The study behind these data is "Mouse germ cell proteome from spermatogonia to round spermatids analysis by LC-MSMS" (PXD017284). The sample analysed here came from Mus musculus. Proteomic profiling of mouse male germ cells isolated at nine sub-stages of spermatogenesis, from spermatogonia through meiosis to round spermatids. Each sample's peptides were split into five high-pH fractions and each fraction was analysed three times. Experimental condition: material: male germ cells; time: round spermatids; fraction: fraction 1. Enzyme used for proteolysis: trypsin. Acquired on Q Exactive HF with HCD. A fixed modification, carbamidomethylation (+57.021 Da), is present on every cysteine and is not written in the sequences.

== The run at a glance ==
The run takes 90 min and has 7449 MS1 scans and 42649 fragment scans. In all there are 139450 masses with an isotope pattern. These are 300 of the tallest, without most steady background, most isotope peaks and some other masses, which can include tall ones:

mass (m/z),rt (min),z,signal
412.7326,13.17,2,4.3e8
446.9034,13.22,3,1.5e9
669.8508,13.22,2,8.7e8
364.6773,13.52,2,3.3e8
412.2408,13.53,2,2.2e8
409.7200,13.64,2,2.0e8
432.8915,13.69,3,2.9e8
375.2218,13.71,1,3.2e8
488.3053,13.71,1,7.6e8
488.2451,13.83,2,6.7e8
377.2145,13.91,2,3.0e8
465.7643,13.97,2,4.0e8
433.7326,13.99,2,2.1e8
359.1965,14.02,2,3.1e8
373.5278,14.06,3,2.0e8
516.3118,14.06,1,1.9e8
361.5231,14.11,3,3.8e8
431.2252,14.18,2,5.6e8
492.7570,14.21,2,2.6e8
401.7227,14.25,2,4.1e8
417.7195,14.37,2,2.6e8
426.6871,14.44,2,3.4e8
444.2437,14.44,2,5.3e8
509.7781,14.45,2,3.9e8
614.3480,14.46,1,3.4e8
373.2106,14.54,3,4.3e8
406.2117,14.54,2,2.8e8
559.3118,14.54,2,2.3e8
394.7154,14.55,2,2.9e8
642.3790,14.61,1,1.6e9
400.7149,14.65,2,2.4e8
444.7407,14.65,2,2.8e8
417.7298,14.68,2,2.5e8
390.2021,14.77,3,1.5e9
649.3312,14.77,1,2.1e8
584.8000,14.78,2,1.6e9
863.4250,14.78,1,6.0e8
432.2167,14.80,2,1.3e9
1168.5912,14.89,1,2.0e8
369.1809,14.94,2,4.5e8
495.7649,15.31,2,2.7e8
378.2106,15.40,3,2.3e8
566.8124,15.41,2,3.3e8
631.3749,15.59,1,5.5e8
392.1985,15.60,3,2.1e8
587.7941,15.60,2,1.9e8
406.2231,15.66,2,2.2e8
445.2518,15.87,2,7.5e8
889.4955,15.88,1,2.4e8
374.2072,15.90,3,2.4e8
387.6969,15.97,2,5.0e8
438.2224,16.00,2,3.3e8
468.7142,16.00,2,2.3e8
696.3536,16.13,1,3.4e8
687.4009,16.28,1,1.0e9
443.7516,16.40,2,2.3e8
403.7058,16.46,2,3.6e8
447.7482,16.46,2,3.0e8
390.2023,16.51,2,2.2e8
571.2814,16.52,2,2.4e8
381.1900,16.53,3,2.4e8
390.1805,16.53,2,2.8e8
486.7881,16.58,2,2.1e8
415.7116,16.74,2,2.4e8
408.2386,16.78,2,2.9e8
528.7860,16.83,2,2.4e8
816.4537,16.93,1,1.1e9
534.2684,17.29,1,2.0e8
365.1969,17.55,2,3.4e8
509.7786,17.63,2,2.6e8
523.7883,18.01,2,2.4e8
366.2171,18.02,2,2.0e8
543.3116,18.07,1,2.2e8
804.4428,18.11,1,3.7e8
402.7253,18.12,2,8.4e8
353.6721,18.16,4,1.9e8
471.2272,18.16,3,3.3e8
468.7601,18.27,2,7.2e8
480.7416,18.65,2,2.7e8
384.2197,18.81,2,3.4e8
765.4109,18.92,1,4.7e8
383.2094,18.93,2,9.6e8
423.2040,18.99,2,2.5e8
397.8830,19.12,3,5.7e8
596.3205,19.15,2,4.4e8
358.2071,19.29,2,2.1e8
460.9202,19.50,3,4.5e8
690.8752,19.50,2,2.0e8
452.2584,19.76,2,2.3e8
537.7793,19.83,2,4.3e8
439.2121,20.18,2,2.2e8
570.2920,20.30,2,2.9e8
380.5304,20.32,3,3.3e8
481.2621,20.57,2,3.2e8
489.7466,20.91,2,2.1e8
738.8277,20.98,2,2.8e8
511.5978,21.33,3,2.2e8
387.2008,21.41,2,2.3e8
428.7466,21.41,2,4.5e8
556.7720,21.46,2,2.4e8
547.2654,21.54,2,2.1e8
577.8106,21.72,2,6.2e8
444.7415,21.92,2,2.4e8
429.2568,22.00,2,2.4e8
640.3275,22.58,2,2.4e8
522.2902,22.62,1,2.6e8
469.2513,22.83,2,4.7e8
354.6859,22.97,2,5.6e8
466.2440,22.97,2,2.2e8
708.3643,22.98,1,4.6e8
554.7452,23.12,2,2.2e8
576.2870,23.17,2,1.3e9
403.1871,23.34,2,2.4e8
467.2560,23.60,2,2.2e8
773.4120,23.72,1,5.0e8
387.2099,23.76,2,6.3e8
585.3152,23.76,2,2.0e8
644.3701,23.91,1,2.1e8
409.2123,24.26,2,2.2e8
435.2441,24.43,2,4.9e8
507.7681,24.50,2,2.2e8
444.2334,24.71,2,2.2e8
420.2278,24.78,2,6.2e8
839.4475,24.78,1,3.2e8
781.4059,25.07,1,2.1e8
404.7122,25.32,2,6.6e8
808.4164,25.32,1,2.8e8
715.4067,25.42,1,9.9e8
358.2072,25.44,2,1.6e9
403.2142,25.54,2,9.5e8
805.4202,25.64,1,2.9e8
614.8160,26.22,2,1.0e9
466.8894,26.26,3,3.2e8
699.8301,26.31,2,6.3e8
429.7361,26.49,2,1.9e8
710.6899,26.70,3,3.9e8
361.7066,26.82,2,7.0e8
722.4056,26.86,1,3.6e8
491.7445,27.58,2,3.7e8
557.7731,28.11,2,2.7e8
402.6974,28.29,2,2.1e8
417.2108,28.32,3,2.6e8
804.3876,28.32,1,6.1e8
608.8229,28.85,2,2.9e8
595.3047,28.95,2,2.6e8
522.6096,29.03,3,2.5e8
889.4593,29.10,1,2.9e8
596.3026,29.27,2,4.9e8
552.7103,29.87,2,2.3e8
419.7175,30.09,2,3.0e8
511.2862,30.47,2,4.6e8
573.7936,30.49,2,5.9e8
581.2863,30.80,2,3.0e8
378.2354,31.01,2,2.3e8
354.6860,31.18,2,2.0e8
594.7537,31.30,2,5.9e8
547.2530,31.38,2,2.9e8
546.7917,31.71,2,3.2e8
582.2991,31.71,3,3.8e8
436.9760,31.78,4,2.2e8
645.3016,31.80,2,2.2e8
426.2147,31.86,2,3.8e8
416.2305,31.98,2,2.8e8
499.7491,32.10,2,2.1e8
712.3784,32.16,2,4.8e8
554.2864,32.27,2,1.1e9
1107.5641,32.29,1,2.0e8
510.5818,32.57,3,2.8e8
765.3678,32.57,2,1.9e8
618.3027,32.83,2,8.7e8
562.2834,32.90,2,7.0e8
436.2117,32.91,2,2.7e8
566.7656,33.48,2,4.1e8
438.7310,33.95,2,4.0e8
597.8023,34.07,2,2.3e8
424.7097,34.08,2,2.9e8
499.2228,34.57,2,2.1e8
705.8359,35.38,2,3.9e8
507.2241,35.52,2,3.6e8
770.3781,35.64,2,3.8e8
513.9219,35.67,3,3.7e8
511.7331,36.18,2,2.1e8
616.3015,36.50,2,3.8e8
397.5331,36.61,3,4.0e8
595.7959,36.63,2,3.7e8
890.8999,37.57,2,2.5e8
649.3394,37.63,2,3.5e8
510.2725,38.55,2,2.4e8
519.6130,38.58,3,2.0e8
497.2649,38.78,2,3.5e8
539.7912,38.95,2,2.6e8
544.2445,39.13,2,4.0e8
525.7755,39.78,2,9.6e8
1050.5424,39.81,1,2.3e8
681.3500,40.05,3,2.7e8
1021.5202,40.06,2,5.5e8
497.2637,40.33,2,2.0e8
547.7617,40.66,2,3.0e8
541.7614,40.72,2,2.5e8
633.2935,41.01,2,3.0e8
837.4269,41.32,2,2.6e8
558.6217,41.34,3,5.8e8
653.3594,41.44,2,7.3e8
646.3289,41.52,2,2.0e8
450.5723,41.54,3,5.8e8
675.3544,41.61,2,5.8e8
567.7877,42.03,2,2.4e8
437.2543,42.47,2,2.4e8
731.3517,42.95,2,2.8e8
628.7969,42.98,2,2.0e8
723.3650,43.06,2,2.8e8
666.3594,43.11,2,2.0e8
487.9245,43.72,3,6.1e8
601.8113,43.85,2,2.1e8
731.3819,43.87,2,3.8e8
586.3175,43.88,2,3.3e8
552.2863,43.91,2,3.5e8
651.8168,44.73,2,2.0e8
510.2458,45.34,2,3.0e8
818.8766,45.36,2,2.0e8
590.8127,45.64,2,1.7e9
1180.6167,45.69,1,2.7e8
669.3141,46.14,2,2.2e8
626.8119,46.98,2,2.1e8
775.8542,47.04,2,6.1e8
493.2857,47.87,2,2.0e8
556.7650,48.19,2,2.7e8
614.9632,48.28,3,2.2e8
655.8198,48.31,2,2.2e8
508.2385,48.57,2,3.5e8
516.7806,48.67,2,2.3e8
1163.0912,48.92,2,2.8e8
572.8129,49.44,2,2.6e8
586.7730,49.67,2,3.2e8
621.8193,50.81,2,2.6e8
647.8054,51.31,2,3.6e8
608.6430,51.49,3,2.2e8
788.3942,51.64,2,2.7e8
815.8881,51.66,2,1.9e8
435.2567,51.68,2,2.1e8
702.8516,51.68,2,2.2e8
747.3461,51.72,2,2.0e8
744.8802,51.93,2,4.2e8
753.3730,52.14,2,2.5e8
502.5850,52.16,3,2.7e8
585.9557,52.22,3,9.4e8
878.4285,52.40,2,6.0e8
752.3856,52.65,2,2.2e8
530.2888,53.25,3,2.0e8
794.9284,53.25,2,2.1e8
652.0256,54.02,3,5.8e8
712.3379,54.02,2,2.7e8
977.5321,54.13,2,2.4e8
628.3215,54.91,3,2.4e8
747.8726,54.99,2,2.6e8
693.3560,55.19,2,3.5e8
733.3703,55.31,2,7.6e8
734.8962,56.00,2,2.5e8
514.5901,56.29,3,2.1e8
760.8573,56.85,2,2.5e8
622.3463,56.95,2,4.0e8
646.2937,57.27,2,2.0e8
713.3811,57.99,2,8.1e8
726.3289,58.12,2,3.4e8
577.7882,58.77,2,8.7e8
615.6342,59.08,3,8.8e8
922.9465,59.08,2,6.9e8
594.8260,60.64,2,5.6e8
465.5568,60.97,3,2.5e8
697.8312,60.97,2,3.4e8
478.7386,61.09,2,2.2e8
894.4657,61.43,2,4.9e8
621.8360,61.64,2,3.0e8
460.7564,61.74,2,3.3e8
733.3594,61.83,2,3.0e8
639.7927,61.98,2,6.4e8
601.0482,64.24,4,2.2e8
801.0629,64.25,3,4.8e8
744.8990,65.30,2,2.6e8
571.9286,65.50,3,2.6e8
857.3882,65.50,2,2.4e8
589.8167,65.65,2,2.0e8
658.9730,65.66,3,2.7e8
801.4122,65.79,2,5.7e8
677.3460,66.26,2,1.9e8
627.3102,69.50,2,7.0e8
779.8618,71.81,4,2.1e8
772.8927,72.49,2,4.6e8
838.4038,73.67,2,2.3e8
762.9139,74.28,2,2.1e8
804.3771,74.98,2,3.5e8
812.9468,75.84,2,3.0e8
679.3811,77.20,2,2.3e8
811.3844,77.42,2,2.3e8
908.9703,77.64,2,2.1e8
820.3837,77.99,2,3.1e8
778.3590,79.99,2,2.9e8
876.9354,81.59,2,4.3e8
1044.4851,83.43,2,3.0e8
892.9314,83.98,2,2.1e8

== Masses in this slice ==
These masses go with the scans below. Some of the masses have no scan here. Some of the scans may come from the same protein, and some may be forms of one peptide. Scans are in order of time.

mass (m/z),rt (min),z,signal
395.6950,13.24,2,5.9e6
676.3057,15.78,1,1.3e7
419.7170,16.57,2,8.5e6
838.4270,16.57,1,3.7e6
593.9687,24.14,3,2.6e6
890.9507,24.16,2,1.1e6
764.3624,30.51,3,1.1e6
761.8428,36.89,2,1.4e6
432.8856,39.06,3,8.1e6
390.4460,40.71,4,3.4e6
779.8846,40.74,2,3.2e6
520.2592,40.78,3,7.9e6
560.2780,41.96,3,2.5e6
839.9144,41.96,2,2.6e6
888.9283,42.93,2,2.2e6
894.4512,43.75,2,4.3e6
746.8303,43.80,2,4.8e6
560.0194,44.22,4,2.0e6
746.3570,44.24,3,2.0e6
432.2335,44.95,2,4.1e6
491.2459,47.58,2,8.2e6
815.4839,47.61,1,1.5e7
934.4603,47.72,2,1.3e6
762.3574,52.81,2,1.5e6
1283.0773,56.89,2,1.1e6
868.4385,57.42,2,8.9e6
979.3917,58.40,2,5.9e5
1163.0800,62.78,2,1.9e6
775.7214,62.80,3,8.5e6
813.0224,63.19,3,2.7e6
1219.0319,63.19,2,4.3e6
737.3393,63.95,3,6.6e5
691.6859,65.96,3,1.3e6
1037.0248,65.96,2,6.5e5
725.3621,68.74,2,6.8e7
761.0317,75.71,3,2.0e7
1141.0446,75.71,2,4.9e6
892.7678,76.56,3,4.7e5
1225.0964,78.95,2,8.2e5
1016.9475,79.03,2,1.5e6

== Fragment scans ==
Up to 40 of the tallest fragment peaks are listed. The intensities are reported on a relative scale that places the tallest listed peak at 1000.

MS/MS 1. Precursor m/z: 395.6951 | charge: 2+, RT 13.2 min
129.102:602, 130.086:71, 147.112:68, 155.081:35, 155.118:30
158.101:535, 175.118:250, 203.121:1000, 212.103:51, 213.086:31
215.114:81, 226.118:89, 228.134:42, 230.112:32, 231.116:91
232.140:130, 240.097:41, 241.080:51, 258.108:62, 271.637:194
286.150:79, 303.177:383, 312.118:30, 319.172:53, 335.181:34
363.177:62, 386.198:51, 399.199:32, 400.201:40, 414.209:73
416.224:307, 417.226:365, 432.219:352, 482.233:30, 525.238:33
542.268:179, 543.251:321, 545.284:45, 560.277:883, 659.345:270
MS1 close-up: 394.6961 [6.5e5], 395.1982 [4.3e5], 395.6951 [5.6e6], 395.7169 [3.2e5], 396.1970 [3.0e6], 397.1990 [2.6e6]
Best candidate: MVQEAGR
Confidence: very high
Annotated peaks: 175.118 (y1), 203.121 (a2), 215.114 (y2-NH3), 228.134 (int VQ), 230.112 (int QE-CO), 231.116 (b2), 232.140 (y2), 240.097 (int QE-H2O), 258.108 (int QE), 271.637 (y5-H2O++), 286.150 (y3-NH3), 303.177 (y3), 414.209 (y4-H2O), 432.219 (y4), 542.268 (y5-H2O), 543.251 (y5-NH3), 560.277 (y5), 659.345 (y6)

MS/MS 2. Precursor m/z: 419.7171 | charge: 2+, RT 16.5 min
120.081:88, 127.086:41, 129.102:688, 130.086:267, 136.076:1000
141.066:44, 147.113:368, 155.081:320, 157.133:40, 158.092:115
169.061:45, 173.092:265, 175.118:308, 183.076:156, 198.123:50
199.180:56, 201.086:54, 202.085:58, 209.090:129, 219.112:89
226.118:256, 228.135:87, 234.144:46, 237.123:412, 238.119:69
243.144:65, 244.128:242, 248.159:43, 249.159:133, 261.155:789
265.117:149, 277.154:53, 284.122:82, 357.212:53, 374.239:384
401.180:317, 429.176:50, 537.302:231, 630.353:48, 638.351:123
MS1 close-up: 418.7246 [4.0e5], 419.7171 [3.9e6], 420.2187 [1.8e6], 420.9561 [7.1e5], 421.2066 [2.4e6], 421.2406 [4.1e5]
Best candidate: EATYINK
Confidence: very high
Annotated peaks: 129.102 (y1-H2O), 130.086 (y1-NH3), 136.076 (immonium Y), 147.113 (y1), 173.092 (a2), 183.076 (b2-H2O), 201.086 (b2), 228.135 (int IN), 237.123 (int TY-CO), 243.144 (y2-H2O), 244.128 (y2-NH3), 249.159 (int YI-CO), 261.155 (y2), 265.117 (int TY), 277.154 (int YI), 284.122 (b3-H2O), 357.212 (y3-NH3), 374.239 (y3), 537.302 (y4), 638.351 (y5)

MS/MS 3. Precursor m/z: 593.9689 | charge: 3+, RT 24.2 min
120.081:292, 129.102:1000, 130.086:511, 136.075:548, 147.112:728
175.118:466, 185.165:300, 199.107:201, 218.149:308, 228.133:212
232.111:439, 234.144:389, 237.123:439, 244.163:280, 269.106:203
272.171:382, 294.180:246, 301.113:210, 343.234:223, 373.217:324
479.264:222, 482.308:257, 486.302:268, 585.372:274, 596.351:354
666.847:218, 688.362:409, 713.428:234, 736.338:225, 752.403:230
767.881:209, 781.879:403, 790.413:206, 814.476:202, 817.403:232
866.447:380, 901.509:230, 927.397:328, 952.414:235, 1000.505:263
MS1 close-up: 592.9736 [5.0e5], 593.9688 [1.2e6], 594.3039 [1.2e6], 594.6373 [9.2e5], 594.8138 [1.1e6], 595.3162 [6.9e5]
Best candidate: VLGRPNDNPESGSNPVK
Confidence: high
Annotated peaks: 129.102 (y1-H2O), 130.086 (y1-NH3), 147.112 (y1), 185.165 (a2), 343.234 (y3), 688.362 (y7), 752.403 (b7), 817.403 (y8), 866.447 (b8)

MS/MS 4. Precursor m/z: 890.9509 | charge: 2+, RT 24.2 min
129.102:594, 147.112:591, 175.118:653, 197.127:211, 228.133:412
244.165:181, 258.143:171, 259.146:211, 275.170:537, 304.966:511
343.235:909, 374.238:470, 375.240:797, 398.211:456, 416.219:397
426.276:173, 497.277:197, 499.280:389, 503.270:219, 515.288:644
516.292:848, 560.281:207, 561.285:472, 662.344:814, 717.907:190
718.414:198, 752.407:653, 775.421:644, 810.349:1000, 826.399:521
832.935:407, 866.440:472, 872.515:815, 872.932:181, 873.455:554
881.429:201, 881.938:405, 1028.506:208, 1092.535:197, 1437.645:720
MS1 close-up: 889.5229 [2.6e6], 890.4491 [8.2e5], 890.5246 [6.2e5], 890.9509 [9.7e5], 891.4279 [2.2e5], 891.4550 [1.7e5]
Best candidate: VLGRPNDNPESGSNPVK as its M+1 isotope
Confidence: high
Annotated peaks: 129.102 (y1-H2O), 147.112 (y1), 343.235 (y3), 426.276 (b4), 752.407 (b7), 866.440 (b8), 881.429 (precursor-H2O++), 881.938 (precursor-NH3++), 1028.506 (y10), 1092.535 (b10), 1437.645 (b14)

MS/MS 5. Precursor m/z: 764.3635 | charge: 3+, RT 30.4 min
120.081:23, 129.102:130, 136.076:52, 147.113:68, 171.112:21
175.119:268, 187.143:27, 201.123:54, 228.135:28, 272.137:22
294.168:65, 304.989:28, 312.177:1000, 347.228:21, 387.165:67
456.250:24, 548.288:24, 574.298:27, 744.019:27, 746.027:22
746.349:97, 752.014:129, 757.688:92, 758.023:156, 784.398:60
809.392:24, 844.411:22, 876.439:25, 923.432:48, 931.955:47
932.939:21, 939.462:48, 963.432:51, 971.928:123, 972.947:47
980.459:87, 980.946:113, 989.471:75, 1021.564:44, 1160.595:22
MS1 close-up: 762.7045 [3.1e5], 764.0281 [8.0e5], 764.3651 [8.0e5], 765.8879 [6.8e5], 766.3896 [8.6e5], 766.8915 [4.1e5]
Best candidate: DRDREPYFDRPSNITDHR as its M+2 isotope
Confidence: high
Annotated peaks: 120.081 (immonium F), 136.076 (immonium Y), 175.119 (y1), 228.135 (int NI), 272.137 (b2), 294.168 (y2-H2O), 312.177 (y2), 387.165 (b3), 548.288 (y9++), 757.688 (precursor-H2O+++), 758.023 (precursor-NH3+++), 809.392 (y13++), 923.432 (b15-NH3++), 931.955 (b15++), 939.462 (y8), 980.459 (b16-H2O++), 980.946 (b16-NH3++), 989.471 (b16++)

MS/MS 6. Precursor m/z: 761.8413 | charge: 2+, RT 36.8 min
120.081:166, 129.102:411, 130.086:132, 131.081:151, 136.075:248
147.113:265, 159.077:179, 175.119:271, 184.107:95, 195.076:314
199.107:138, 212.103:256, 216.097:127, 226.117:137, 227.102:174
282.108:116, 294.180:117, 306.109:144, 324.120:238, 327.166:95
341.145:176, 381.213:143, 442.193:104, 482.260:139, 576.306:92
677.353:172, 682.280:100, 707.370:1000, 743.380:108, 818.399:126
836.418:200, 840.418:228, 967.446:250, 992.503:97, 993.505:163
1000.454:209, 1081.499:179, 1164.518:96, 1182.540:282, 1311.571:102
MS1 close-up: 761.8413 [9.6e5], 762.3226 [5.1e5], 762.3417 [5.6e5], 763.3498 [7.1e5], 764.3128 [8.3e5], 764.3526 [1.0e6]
Best candidate: NPETNMEPQTSFK
Confidence: very high
Annotated peaks: 120.081 (immonium F), 129.102 (y1-H2O), 130.086 (y1-NH3), 147.113 (y1), 184.107 (a2), 195.076 (b2-NH3), 199.107 (int PE-CO), 212.103 (b2), 216.097 (int TN), 226.117 (int PQ), 227.102 (int PE), 294.180 (y2), 324.120 (b3-NH3), 327.166 (int PQT), 341.145 (b3), 381.213 (y3), 442.193 (b4), 482.260 (y4), 707.370 (y6), 818.399 (y7-H2O), 836.418 (y7), 967.446 (y8), 1081.499 (y9), 1164.518 (y10-H2O), 1182.540 (y10), 1311.571 (y11)
Likely also present: SASDYCYTSLNSR/2 at m/z 762.32, with 159.077 (b2), 175.119 (y1), 576.306 (y5), 677.353 (y6), 840.418 (y7), 1000.454 (y8)

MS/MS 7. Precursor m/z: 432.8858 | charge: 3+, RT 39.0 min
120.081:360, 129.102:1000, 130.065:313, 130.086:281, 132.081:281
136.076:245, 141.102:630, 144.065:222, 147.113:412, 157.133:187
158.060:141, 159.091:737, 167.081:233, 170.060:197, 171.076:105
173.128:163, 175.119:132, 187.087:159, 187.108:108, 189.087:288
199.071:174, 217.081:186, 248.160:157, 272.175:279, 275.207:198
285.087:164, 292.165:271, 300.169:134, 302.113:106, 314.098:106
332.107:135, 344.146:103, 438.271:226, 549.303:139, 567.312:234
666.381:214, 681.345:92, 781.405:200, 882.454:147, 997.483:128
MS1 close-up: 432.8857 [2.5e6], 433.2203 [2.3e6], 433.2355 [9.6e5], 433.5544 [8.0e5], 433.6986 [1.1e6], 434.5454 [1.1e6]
Best candidate: LWDTDVEYKK
Confidence: very high
Annotated peaks: 129.102 (y1-H2O), 130.086 (y1-NH3), 136.076 (immonium Y), 147.113 (y1), 159.091 (immonium W), 272.175 (a2), 275.207 (y2), 300.169 (b2), 314.098 (int DTD-H2O), 332.107 (int DTD), 344.146 (int DVE), 438.271 (y3), 549.303 (y4-H2O), 567.312 (y4), 666.381 (y5), 781.405 (y6), 882.454 (y7), 997.483 (y8)

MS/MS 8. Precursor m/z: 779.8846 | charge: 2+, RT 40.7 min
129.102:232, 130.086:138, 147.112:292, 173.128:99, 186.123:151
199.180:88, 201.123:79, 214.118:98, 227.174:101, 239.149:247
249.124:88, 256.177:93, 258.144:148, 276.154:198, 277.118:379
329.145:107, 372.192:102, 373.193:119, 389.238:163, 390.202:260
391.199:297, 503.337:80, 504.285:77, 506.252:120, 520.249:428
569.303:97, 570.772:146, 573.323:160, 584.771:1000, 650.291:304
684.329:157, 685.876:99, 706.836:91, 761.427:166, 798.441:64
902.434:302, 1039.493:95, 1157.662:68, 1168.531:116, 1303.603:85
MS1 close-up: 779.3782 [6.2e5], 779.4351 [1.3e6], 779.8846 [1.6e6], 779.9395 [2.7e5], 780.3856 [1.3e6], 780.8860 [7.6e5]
Best candidate: VRPTDDFAHEMIK
Confidence: very high
Annotated peaks: 129.102 (y1-H2O), 130.086 (y1-NH3), 147.112 (y1), 239.149 (b2-NH3), 256.177 (b2), 520.249 (b9++), 569.303 (b5), 584.771 (b10++), 650.291 (b11++), 684.329 (b6), 706.836 (b12++), 902.434 (b8), 1039.493 (b9), 1168.531 (b10), 1303.603 (y11)

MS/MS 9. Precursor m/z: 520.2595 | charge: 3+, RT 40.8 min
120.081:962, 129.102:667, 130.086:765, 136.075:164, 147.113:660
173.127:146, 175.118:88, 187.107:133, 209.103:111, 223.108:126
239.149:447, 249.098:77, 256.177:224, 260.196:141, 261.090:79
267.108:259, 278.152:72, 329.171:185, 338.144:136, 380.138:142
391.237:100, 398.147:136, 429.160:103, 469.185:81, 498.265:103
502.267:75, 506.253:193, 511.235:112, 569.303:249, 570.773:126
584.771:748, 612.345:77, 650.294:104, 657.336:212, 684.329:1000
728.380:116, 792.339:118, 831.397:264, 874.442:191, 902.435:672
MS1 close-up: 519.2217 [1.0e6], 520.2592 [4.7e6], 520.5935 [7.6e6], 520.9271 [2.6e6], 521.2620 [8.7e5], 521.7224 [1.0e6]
The same neutral mass as scan 8, in a different charge state and at about the same time. Shared peaks include that scan's b2, b5, b6, b8, b10++, b11++ and y1.
Best candidate: VRPTDDFAHEMIK
Confidence: very high
Annotated peaks: 120.081 (b2-NH3++), 129.102 (y1-H2O), 130.086 (y1-NH3), 147.113 (y1), 209.103 (int AH), 239.149 (b2-NH3), 249.098 (int HE-H2O), 256.177 (b2), 260.196 (y2), 261.090 (int EM), 267.108 (int HE), 329.171 (y5++), 338.144 (int AHE), 380.138 (int HEM-H2O), 391.237 (y3), 398.147 (int HEM), 429.160 (int PTDD), 469.185 (int AHEM), 502.267 (y4-H2O), 511.235 (int HEMI), 569.303 (b5), 584.771 (b10++), 650.294 (b11++), 657.336 (y5), 684.329 (b6), 728.380 (y6), 831.397 (b7), 874.442 (a8), 902.435 (b8)

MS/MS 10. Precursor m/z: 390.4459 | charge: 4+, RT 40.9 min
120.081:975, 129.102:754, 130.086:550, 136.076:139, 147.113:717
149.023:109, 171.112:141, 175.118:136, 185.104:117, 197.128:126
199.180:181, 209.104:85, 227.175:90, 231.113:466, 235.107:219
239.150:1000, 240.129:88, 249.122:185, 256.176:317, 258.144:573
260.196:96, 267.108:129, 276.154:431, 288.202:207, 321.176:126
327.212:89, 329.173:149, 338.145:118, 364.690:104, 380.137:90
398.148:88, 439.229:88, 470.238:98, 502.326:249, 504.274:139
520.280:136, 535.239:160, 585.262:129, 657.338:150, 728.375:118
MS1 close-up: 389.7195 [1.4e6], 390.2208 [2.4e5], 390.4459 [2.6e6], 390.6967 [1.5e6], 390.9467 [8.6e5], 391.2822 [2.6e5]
The same neutral mass as scan 9, at another charge and at about the same time. Recurring here: scan 9's b2, y1, y2, y5, y5++ and y6.
Best candidate: VRPTDDFAHEMIK
Confidence: very high
Annotated peaks: 120.081 (b2-NH3++), 129.102 (y1-H2O), 130.086 (y1-NH3), 147.113 (y1), 209.104 (int AH), 239.150 (b2-NH3), 256.176 (b2), 260.196 (y2), 267.108 (int HE), 329.173 (y5++), 338.145 (int AHE), 364.690 (y6++), 380.137 (int HEM-H2O), 398.148 (int HEM), 470.238 (int RPTD), 520.280 (y4), 657.338 (y5), 728.375 (y6)

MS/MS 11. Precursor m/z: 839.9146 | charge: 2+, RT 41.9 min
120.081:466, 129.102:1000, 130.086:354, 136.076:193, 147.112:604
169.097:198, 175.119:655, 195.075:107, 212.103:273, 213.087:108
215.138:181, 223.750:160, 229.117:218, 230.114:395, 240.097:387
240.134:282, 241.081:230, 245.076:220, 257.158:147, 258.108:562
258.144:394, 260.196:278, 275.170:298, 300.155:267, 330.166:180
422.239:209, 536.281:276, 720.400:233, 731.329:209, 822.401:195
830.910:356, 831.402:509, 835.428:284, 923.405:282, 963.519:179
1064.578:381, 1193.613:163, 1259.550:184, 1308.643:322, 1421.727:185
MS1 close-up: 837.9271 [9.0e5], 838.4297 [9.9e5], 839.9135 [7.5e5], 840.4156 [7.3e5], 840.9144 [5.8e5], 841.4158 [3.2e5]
Best candidate: QEIDETKDALNFQK
Confidence: very high
Annotated peaks: 120.081 (immonium F), 129.102 (y1-H2O), 130.086 (y1-NH3), 147.112 (y1), 229.117 (int ID), 230.114 (a2), 240.097 (b2-H2O), 241.081 (b2-NH3), 245.076 (int DE), 257.158 (y2-H2O), 258.108 (b2), 258.144 (y2-NH3), 275.170 (y2), 300.155 (int DAL), 422.239 (y3), 536.281 (y4), 720.400 (y6), 830.910 (precursor-H2O++), 831.402 (precursor-NH3++), 835.428 (y7), 963.519 (y8), 1064.578 (y9), 1193.613 (y10), 1308.643 (y11), 1421.727 (y12)

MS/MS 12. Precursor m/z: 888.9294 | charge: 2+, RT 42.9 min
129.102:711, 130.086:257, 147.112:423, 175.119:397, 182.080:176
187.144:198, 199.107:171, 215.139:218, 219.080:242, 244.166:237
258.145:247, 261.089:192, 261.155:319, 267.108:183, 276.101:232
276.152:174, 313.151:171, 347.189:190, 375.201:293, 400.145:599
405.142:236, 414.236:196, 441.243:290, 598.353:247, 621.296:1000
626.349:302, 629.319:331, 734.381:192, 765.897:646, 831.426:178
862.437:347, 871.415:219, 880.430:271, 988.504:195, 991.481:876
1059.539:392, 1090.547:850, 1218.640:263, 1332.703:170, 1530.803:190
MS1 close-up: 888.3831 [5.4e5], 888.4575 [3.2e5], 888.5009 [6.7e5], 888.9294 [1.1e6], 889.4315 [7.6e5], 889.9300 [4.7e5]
Best candidate: DMPTNKVEQIPYGER
Confidence: very high
Annotated peaks: 175.119 (y1), 199.107 (int PT), 219.080 (a2), 313.151 (int PTN), 441.243 (int PTNK), 621.296 (y5), 734.381 (y6), 765.897 (y13++), 831.426 (y14++), 862.437 (y7), 880.430 (precursor-NH3++), 991.481 (y8), 1090.547 (y9), 1218.640 (y10), 1332.703 (y11), 1530.803 (y13)

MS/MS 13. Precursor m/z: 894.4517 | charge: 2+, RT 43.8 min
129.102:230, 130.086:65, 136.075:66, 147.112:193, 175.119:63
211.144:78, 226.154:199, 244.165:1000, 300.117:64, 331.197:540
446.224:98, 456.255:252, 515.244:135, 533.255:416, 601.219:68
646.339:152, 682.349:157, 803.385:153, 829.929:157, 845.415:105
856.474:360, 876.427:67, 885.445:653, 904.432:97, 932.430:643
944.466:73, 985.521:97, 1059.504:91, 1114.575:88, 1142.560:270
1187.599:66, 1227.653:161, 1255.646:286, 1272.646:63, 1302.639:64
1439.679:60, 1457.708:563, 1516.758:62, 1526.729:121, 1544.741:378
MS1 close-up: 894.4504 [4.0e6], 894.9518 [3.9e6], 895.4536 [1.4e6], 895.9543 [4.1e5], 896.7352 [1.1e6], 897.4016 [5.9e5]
Best candidate: ERETSSIEPLISDSPK
Confidence: very high
Annotated peaks: 129.102 (y1-H2O), 130.086 (y1-NH3), 147.112 (y1), 211.144 (int PL), 226.154 (y2-H2O), 244.165 (y2), 331.197 (y3), 446.224 (y4), 515.244 (b9++), 533.255 (y5), 646.339 (y6), 803.385 (b7), 829.929 (y15++), 856.474 (y8), 885.445 (precursor-H2O++), 904.432 (a8), 932.430 (b8), 985.521 (y9), 1114.575 (a10), 1142.560 (b10), 1227.653 (a11), 1255.646 (b11), 1457.708 (b13), 1526.729 (b14-H2O), 1544.741 (b14)
Likely also present: PDSWDKDVYPEPPSR/2 at m/z 894.41, with 175.119 (y1), 300.117 (b3), 456.255 (y4), 601.219 (b5), 682.349 (y6), 845.415 (y7), 1059.504 (y9), 1187.599 (y10)

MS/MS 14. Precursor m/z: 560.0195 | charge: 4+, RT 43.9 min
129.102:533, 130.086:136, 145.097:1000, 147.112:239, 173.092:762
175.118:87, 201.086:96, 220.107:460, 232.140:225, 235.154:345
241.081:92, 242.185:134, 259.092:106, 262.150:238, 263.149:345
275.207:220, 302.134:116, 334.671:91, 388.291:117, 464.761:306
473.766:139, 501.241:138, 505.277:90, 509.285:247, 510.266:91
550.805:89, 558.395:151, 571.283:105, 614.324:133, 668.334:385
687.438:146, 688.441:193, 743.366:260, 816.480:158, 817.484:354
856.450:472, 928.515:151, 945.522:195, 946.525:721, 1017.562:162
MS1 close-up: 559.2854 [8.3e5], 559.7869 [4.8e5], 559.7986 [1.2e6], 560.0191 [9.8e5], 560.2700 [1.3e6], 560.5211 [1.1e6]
Best candidate: LKDFGSEPQMADHLPPPDSR
Confidence: high
Annotated peaks: 175.118 (y1), 242.185 (b2), 262.150 (y2), 334.671 (y6++), 571.283 (y5), 668.334 (y6)

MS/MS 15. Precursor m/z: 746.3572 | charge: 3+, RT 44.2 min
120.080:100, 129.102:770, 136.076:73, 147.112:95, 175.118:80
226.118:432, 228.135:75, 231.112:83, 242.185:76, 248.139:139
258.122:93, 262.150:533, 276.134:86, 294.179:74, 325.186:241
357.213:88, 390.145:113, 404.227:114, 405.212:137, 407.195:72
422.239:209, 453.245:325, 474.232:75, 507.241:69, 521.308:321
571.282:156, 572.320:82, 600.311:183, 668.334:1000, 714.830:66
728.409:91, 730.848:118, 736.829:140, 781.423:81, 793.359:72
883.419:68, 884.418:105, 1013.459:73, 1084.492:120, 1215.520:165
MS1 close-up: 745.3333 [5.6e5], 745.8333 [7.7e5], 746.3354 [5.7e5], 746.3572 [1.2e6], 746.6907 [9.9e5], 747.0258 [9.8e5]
Same neutral mass as scan 14, in a different charge state and at about the same time. Recurring here: that scan's b2, y1, y2, y5 and y6.
Best candidate: LKDFGSEPQMADHLPPPDSR
Confidence: high
Annotated peaks: 120.080 (immonium F), 175.118 (y1), 242.185 (b2), 262.150 (y2), 357.213 (b3), 407.195 (int PPPD), 474.232 (y4), 571.282 (y5), 668.334 (y6), 730.848 (y13++), 781.423 (y7)

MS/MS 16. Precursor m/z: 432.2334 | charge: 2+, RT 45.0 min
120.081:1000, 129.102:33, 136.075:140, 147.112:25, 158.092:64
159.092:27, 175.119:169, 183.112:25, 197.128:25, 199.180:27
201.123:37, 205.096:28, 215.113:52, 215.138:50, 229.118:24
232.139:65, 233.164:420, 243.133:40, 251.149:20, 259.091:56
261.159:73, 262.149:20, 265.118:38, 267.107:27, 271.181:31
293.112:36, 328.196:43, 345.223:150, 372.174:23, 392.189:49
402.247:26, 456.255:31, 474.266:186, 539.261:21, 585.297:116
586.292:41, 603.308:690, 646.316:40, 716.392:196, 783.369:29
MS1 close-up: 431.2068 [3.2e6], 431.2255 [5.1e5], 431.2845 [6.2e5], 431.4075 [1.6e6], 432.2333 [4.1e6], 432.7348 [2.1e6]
Best candidate: FLENVNK
Confidence: very high
Annotated peaks: 120.081 (immonium F), 129.102 (y1-H2O), 147.112 (y1), 215.138 (int LE-CO), 233.164 (a2), 243.133 (int LE), 261.159 (b2), 456.255 (y4-H2O), 474.266 (y4), 585.297 (b5-H2O), 603.308 (b5), 716.392 (y6)

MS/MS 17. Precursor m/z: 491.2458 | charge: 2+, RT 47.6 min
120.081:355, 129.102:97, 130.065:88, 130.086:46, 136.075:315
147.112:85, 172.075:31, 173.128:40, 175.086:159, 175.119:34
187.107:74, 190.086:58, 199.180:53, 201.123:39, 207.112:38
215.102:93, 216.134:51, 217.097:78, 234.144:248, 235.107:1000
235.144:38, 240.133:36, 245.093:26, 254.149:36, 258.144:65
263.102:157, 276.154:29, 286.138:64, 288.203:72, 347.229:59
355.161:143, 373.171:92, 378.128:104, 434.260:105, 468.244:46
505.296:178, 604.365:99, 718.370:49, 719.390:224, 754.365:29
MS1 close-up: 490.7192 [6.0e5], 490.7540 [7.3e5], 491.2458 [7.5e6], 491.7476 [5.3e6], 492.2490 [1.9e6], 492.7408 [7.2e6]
Best candidate: DFDVASISK
Confidence: very high
Annotated peaks: 120.081 (immonium F), 129.102 (y1-H2O), 130.086 (y1-NH3), 147.112 (y1), 173.128 (int SI-CO), 187.107 (int DV-CO), 201.123 (int SI), 215.102 (int DV), 216.134 (y2-H2O), 234.144 (y2), 235.107 (a2), 240.133 (int VAS-H2O), 245.093 (b2-H2O), 258.144 (int VAS), 263.102 (b2), 286.138 (int DVA), 347.229 (y3), 373.171 (int DVAS), 378.128 (b3), 434.260 (y4), 505.296 (y5), 604.365 (y6), 719.390 (y7)

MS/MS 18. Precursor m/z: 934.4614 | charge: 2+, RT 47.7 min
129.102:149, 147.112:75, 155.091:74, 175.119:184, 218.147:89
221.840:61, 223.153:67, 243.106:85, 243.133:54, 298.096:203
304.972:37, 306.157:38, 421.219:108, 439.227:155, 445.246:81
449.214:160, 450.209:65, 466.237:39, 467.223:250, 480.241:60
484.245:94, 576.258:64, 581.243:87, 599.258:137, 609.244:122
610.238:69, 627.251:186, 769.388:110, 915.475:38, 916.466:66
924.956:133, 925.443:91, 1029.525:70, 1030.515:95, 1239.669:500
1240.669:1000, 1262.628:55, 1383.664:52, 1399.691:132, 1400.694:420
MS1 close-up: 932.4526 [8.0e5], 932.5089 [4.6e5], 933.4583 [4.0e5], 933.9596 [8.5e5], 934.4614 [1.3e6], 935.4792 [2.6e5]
Best candidate: ESLHCPLNEEVIAQAR as its M+2 isotope
Confidence: high
Annotated peaks: 175.119 (y1), 439.227 (a4), 445.246 (y4), 449.214 (b4-H2O), 467.223 (b4), 599.258 (a5), 609.244 (b5-H2O), 627.251 (b5), 915.475 (y8), 924.956 (precursor-NH3++), 1029.525 (y9), 1239.669 (y11), 1240.669 (y11 M+1), 1399.691 (y12), 1400.694 (y12 M+1)

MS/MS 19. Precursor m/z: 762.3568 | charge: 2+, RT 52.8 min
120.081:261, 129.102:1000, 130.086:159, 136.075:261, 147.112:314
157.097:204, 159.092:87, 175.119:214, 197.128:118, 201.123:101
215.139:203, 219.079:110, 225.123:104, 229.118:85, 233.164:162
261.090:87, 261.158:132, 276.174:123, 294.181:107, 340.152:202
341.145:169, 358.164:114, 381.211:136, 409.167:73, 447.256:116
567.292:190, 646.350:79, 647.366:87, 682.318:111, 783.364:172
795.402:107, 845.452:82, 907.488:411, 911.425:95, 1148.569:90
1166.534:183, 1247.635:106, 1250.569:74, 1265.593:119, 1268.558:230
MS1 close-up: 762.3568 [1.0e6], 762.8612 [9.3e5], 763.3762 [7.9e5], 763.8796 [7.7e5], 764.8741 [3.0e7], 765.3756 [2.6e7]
Best candidate: GVVN(+0.98)NQQTDWSFK
Confidence: low
Not ruled out: GVVNN(+0.98)QQTDWSFK, low
Too few site-determining ions to place the modification firmly.
Annotated peaks, taking the likeliest candidate: 120.081 (immonium F), 129.102 (a2), 130.086 (y1-NH3), 147.112 (y1), 157.097 (b2), 159.092 (immonium W), 294.181 (y2), 381.211 (y3), 567.292 (y4), 682.318 (y5), 783.364 (y6), 911.425 (y7), 1268.558 (y10)

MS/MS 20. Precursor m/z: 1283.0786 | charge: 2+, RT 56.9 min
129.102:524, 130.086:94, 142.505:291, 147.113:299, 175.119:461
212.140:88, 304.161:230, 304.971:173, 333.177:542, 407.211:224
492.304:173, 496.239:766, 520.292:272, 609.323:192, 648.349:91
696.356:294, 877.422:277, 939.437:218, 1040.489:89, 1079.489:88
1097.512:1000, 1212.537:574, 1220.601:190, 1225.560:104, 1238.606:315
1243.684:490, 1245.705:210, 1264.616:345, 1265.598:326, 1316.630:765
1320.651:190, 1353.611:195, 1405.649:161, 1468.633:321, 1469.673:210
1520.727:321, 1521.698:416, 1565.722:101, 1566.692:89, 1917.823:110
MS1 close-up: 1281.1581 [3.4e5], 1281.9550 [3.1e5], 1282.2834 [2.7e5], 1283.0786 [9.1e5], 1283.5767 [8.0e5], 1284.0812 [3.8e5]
Best candidate: KFMIQGGDFSNQN(+0.98)GTGGESIYGEK
Confidence: very high
Annotated peaks: 129.102 (y1-H2O), 130.086 (y1-NH3), 147.113 (y1), 333.177 (y3), 407.211 (b3), 496.239 (y4), 520.292 (b4), 609.323 (y5), 648.349 (b5), 696.356 (y6), 877.422 (b8), 939.437 (y9), 1040.489 (y10), 1079.489 (y11-H2O), 1097.512 (y11), 1212.537 (y12), 1225.560 (b11), 1353.611 (b12), 1468.633 (b13), 1917.823 (y19)

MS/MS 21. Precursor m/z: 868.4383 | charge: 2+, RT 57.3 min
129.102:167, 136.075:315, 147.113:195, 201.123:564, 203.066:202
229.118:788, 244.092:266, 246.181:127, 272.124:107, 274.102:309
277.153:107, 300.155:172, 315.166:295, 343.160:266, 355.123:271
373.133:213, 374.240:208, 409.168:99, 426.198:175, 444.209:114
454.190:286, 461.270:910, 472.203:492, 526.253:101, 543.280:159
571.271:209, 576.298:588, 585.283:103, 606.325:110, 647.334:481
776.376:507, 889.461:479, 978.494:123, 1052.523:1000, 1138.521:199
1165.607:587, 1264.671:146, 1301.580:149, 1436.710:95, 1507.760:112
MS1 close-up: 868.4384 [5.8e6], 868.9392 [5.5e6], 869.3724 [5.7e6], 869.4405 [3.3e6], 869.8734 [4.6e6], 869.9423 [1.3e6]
Best candidate: VEAGDVIYIEAN(+0.98)SGAVK
Confidence: very high
Annotated peaks: 129.102 (y1-H2O), 136.075 (immonium Y), 147.113 (y1), 201.123 (a2), 203.066 (int N(+0.98)S), 229.118 (b2), 244.092 (int AGD), 246.181 (y2), 272.124 (int GDV), 274.102 (int AN(+0.98)S), 277.153 (int IY), 300.155 (b3), 315.166 (int SGAV), 343.160 (int AGDV), 373.133 (int EAGD), 374.240 (y4), 444.209 (a5), 454.190 (b5-H2O), 461.270 (y5), 472.203 (b5), 543.280 (a6), 571.271 (b6), 576.298 (y6), 647.334 (y7), 776.376 (y8), 889.461 (y9), 1052.523 (y10), 1165.607 (y11), 1264.671 (y12), 1507.760 (y15)

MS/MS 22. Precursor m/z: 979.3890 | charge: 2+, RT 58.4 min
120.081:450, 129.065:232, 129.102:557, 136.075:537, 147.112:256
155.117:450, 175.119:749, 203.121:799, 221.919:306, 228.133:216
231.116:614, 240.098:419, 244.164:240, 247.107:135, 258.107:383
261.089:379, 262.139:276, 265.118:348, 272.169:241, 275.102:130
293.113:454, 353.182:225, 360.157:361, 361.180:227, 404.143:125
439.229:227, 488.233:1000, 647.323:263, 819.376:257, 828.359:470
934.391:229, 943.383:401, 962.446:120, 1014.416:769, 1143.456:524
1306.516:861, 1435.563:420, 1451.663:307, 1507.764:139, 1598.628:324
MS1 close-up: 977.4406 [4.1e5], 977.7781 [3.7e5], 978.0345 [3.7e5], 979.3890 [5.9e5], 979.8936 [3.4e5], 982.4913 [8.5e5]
Best candidate: VMEYEYEADMEETYR
Confidence: very high
Annotated peaks: 136.075 (immonium Y), 175.119 (y1), 203.121 (a2), 231.116 (b2), 247.107 (int TY-H2O), 261.089 (int ME), 265.118 (int TY), 275.102 (int EY-H2O), 293.113 (int EY), 360.157 (b3), 439.229 (y3), 828.359 (y6), 943.383 (y7), 1014.416 (y8), 1143.456 (y9), 1306.516 (y10), 1435.563 (y11), 1598.628 (y12)

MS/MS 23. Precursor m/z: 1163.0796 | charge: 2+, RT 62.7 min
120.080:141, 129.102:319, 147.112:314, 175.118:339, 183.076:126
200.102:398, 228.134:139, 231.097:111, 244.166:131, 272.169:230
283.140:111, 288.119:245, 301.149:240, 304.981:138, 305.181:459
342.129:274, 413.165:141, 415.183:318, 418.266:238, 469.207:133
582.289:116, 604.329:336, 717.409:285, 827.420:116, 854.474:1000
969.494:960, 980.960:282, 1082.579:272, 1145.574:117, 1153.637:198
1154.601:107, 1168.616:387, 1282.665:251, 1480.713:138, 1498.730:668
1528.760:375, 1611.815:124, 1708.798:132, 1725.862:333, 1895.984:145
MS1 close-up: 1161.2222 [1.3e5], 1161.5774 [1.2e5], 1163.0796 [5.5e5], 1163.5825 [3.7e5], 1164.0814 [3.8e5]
Best candidate: AQTEGINISEEALN(+0.98)HLGEIGTK
Confidence: very high
Annotated peaks: 129.102 (y1-H2O), 147.112 (y1), 183.076 (b2-NH3), 200.102 (b2), 228.134 (int IN), 231.097 (int TE), 283.140 (b3-H2O), 288.119 (int TEG), 301.149 (b3), 305.181 (y3), 413.165 (b4-NH3), 418.266 (y4), 469.207 (b5-H2O), 582.289 (b6-H2O), 604.329 (y6), 717.409 (y7), 827.420 (b8), 854.474 (y8), 969.494 (y9), 1082.579 (y10), 1282.665 (y12), 1480.713 (y14-H2O), 1498.730 (y14), 1611.815 (y15), 1725.862 (y16), 1895.984 (y18)

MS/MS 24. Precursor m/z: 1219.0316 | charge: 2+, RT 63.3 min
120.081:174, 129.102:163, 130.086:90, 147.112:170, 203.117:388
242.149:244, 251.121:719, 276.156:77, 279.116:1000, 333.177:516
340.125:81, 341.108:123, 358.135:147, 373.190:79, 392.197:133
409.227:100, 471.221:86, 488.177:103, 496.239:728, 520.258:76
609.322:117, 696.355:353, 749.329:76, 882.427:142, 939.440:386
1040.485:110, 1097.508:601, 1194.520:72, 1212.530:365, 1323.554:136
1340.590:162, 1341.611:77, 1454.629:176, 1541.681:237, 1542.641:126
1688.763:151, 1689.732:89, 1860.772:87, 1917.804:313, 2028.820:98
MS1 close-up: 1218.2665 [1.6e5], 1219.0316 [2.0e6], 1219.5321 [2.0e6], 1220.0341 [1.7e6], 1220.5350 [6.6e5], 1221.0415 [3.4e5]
Relative to scan 20, the neutral mass is about 128.09 Da lighter. Recurring here: scan 20's y4, y5, y6, y9, y10, y11, y12 and y19. Moved by the same mass: that scan's b3 to 279.116 (b2 here), b4 to 392.197 (b3 here), b5 to 520.258 (b4 here), b8 to 749.329 (b7 here).
Best candidate: FMIQGGDFSNQN(+0.98)GTGGESIYGEK
Confidence: very high
Annotated peaks: 120.081 (immonium F), 129.102 (y1-H2O), 130.086 (y1-NH3), 147.112 (y1), 242.149 (int IQ), 251.121 (a2), 276.156 (y2), 279.116 (b2), 333.177 (y3), 358.135 (int NQN(+0.98)), 373.190 (int MIQ), 392.197 (b3), 496.239 (y4), 520.258 (b4), 609.322 (y5), 696.355 (y6), 749.329 (b7), 882.427 (y8), 939.440 (y9), 1040.485 (y10), 1097.508 (y11), 1194.520 (y12-H2O), 1212.530 (y12), 1340.590 (y13), 1454.629 (y14), 1541.681 (y15), 1860.772 (y18), 1917.804 (y19), 2028.820 (y20-NH3)

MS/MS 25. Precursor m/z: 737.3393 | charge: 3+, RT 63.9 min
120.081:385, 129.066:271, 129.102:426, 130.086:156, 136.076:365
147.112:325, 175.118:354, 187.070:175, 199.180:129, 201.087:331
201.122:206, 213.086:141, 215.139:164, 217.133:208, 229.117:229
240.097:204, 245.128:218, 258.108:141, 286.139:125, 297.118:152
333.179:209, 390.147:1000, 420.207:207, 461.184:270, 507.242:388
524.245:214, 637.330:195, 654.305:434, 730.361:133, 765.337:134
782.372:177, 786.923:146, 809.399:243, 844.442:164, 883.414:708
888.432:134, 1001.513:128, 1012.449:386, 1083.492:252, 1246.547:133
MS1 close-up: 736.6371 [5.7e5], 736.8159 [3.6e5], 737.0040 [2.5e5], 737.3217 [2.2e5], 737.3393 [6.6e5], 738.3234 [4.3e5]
Best candidate: EQGYDPFKEDLNHLEGYR
Confidence: high
Annotated peaks: 120.081 (immonium F), 136.076 (immonium Y), 175.118 (y1), 240.097 (b2-H2O), 258.108 (b2), 297.118 (b3-H2O), 524.245 (y4), 637.330 (y5), 809.399 (y13++), 888.432 (y7), 1001.513 (y8)

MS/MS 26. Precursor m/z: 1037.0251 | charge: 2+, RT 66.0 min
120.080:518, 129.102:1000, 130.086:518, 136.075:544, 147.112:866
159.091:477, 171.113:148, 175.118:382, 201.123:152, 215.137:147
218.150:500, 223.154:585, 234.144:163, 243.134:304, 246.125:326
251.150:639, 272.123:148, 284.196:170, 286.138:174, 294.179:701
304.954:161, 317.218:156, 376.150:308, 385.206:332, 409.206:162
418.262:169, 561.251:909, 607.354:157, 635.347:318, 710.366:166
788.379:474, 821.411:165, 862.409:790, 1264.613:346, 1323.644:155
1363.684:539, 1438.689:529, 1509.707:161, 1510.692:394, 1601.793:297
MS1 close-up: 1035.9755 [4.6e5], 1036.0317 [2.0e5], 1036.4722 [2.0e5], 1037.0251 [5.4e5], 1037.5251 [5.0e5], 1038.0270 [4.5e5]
Best candidate: LDGVLHN(+0.98)ASQDLVYETVAK
Confidence: high
Annotated peaks: 129.102 (y1-H2O), 130.086 (y1-NH3), 136.075 (immonium Y), 147.112 (y1), 171.113 (int VA), 201.123 (a2), 218.150 (y2), 223.154 (int LH-CO), 251.150 (int LH), 272.123 (int DGV), 286.138 (b3), 317.218 (y3), 385.206 (b4), 418.262 (y4), 607.354 (a6), 635.347 (b6), 710.366 (y6), 788.379 (y14++), 821.411 (b8), 1264.613 (b12), 1363.684 (b13), 1438.689 (y13), 1509.707 (b14-NH3)

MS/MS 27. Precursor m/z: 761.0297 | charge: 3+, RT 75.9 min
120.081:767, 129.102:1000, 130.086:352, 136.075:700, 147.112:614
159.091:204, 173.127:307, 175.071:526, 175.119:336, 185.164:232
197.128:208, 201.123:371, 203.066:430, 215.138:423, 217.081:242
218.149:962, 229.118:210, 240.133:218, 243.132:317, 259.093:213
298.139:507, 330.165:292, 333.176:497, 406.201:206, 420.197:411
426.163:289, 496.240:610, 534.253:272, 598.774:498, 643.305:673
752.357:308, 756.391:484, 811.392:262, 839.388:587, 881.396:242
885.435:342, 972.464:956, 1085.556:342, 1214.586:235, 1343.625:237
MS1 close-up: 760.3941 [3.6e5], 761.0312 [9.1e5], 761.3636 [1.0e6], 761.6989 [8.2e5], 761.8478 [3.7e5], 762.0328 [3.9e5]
Best candidate: DSIEKEHVEEISELFYDAK
Confidence: very high
Annotated peaks: 120.081 (immonium F), 129.102 (y1-H2O), 130.086 (y1-NH3), 136.075 (immonium Y), 147.112 (y1), 175.071 (a2), 201.123 (y2-NH3), 203.066 (b2), 215.138 (int IE-CO), 217.081 (int SE), 218.149 (y2), 229.118 (int VE), 243.132 (int IE), 259.093 (int EE), 298.139 (b3-H2O), 330.165 (int SIE), 333.176 (y3), 420.197 (b7++), 426.163 (int FYD), 496.240 (y4), 534.253 (b9++), 598.774 (b10++), 643.305 (y5), 756.391 (y6), 811.392 (a7), 839.388 (b7), 885.435 (y7), 972.464 (y8), 1085.556 (y9), 1214.586 (y10), 1343.625 (y11)

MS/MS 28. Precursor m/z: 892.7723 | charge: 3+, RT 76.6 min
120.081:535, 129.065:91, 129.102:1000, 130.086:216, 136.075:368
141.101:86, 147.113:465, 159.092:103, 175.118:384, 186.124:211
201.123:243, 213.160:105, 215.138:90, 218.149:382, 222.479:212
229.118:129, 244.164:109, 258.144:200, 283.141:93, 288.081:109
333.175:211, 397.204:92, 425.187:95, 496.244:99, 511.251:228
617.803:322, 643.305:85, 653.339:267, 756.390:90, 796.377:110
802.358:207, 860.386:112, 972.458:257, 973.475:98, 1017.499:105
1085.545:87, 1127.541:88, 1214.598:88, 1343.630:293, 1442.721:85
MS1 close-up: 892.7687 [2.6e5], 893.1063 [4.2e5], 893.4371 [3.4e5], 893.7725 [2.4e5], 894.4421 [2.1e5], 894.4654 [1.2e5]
Relative to scan 27, the neutral mass is about 395.23 Da heavier. Shared peaks include scan 27's y3, y4, y5, y6, y8, y9, y10 and y11. Moved by the same mass, divided by the ion's charge: scan 27's b7++ to 617.803 (b11++ here), b10++ to 796.377 (b14++ here).
Best candidate: IN(-17.03)GKDSIEKEHVEEISELFYDAK
Confidence: moderate
Annotated peaks: 120.081 (immonium F), 129.102 (y1-H2O), 130.086 (y1-NH3), 136.075 (immonium Y), 147.113 (y1), 186.124 (int GK), 201.123 (y2-NH3), 218.149 (y2), 229.118 (int VE), 258.144 (int EK), 283.141 (int N(-17.03)GK), 333.175 (y3), 496.244 (y4), 511.251 (b5), 617.803 (b11++), 643.305 (y5), 756.390 (y6), 796.377 (b14++), 972.458 (y8), 1017.499 (b18++), 1085.545 (y9), 1214.598 (y10), 1343.630 (y11)

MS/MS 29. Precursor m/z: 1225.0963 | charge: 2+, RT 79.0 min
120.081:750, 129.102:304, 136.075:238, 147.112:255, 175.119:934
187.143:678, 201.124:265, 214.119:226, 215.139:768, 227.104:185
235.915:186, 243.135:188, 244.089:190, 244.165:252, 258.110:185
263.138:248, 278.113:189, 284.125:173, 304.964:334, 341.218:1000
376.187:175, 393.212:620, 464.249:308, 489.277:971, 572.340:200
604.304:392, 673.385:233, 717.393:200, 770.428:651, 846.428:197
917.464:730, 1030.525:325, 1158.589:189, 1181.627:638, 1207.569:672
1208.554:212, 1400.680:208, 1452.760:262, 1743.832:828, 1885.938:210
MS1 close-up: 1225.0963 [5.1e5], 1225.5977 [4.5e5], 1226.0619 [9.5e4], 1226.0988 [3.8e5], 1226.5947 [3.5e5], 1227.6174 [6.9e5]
Best candidate: TLVNYDPMDEIQIAEIN(+0.98)SQVR
Confidence: high
Annotated peaks: 136.075 (immonium Y), 175.119 (y1), 187.143 (a2), 215.139 (b2), 489.277 (y4), 604.304 (y5), 717.393 (y6), 846.428 (y7), 917.464 (y8), 1158.589 (y10), 1743.832 (y15)

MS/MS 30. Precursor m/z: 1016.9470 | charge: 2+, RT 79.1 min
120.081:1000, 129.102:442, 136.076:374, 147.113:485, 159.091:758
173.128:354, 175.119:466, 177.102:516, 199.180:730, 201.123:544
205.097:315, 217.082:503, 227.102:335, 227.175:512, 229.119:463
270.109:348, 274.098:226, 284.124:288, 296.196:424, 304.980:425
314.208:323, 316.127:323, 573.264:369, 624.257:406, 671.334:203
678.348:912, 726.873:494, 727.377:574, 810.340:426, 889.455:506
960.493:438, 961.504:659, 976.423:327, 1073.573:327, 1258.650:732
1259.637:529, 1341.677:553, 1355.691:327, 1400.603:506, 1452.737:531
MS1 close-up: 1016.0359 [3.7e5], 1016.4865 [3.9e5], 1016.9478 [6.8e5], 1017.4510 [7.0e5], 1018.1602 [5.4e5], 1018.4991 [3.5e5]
Best candidate: unknown

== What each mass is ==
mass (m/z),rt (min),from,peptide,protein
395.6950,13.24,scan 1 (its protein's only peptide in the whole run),MVQEAGR,Aptx (rests on one peptide)
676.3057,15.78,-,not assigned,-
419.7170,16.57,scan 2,EATYINK,Kif9
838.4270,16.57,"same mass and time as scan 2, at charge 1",EATYINK,Kif9
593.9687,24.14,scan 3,VLGRPNDNPESGSNPVK,"Predicted gene, 60204 (A0ABJ3HP68)"
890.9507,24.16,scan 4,VLGRPNDNPESGSNPVK as its M+1 isotope,"Predicted gene, 60204 (A0ABJ3HP68)"
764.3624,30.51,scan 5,DRDREPYFDRPSNITDHR as its M+2 isotope,Ylpm1
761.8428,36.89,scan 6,NPETNMEPQTSFK,"Predicted gene, 60204 (A0ABJ3HP68)"
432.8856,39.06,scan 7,LWDTDVEYKK,Tbl2
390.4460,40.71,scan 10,VRPTDDFAHEMIK,Kif9
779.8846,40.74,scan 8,VRPTDDFAHEMIK,Kif9
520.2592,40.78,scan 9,VRPTDDFAHEMIK,Kif9
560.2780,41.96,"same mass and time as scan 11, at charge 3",QEIDETKDALNFQK,Kif9
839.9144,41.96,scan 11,QEIDETKDALNFQK,Kif9
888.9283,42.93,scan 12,DMPTNKVEQIPYGER,Ylpm1
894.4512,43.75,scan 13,ERETSSIEPLISDSPK,Kif9
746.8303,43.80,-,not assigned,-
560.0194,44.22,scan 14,LKDFGSEPQMADHLPPPDSR,Ylpm1
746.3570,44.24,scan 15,LKDFGSEPQMADHLPPPDSR,Ylpm1
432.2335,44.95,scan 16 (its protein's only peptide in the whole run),FLENVNK,Prr12 (rests on one peptide)
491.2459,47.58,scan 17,DFDVASISK,Kif9
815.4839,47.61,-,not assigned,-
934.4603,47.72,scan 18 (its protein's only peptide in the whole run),ESLHCPLNEEVIAQAR as its M+2 isotope,Ubr1 (rests on one peptide)
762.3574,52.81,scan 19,GVVN(+0.98)NQQTDWSFK (site uncertain),Kif9
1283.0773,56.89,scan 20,KFMIQGGDFSNQN(+0.98)GTGGESIYGEK,Ppid
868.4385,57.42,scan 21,VEAGDVIYIEAN(+0.98)SGAVK,Ruvbl1
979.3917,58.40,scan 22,VMEYEYEADMEETYR,Ylpm1
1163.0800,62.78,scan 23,AQTEGINISEEALN(+0.98)HLGEIGTK,Ruvbl1
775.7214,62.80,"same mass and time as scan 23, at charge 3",AQTEGINISEEALN(+0.98)HLGEIGTK,Ruvbl1
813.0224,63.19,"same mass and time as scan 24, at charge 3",FMIQGGDFSNQN(+0.98)GTGGESIYGEK,Ppid
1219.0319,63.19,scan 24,FMIQGGDFSNQN(+0.98)GTGGESIYGEK,Ppid
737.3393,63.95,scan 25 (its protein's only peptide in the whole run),EQGYDPFKEDLNHLEGYR,Nudt15 (rests on one peptide)
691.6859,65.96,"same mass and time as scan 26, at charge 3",LDGVLHN(+0.98)ASQDLVYETVAK,Kif9
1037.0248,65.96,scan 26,LDGVLHN(+0.98)ASQDLVYETVAK,Kif9
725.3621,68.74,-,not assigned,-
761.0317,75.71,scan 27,DSIEKEHVEEISELFYDAK,Ruvbl1
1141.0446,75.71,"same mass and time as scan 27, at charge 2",DSIEKEHVEEISELFYDAK,Ruvbl1
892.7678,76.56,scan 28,IN(-17.03)GKDSIEKEHVEEISELFYDAK (uncertain),"Ruvbl1, if the peptide is right"
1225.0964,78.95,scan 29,TLVNYDPMDEIQIAEIN(+0.98)SQVR,Kif9
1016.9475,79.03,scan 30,not assigned,-

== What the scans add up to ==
- Scans 2, 8, 9, 10, 11, 13, 17, 19, 26 and 29: 8 peptides of Kinesin-like protein KIF9 (Kif9, Q9WV04). These scans cover residues 13-25, 44-75, 264-270, 380-400, 521-529, 548-563 and 622-635 of its 790 residues.
- Scans 3, 4 and 6: 2 peptides of Predicted gene, 60204 (Gm60204, A0ABJ3HP68). These scans cover residues 850-862 and 1008-1024 of its 1408 residues.
- Scans 5, 12, 14, 15 and 22: 4 peptides of YLP motif-containing protein 1 (Ylpm1, Q9R0I7). These scans cover residues 718-737, 889-903, 931-948 and 1136-1150 of its 1386 residues.
- Scans 20 and 24: 2 peptides of Peptidyl-prolyl cis-trans isomerase D (Ppid, Q9CR16). These scans cover residues 79-102 of its 370 residues.
- Scans 21, 23 and 27: 3 peptides of RuvB-like 1 (Ruvbl1, P60122). These scans cover residues 185-201, 379-400 and 423-441 of its 456 residues. Scan 28 may belong here too.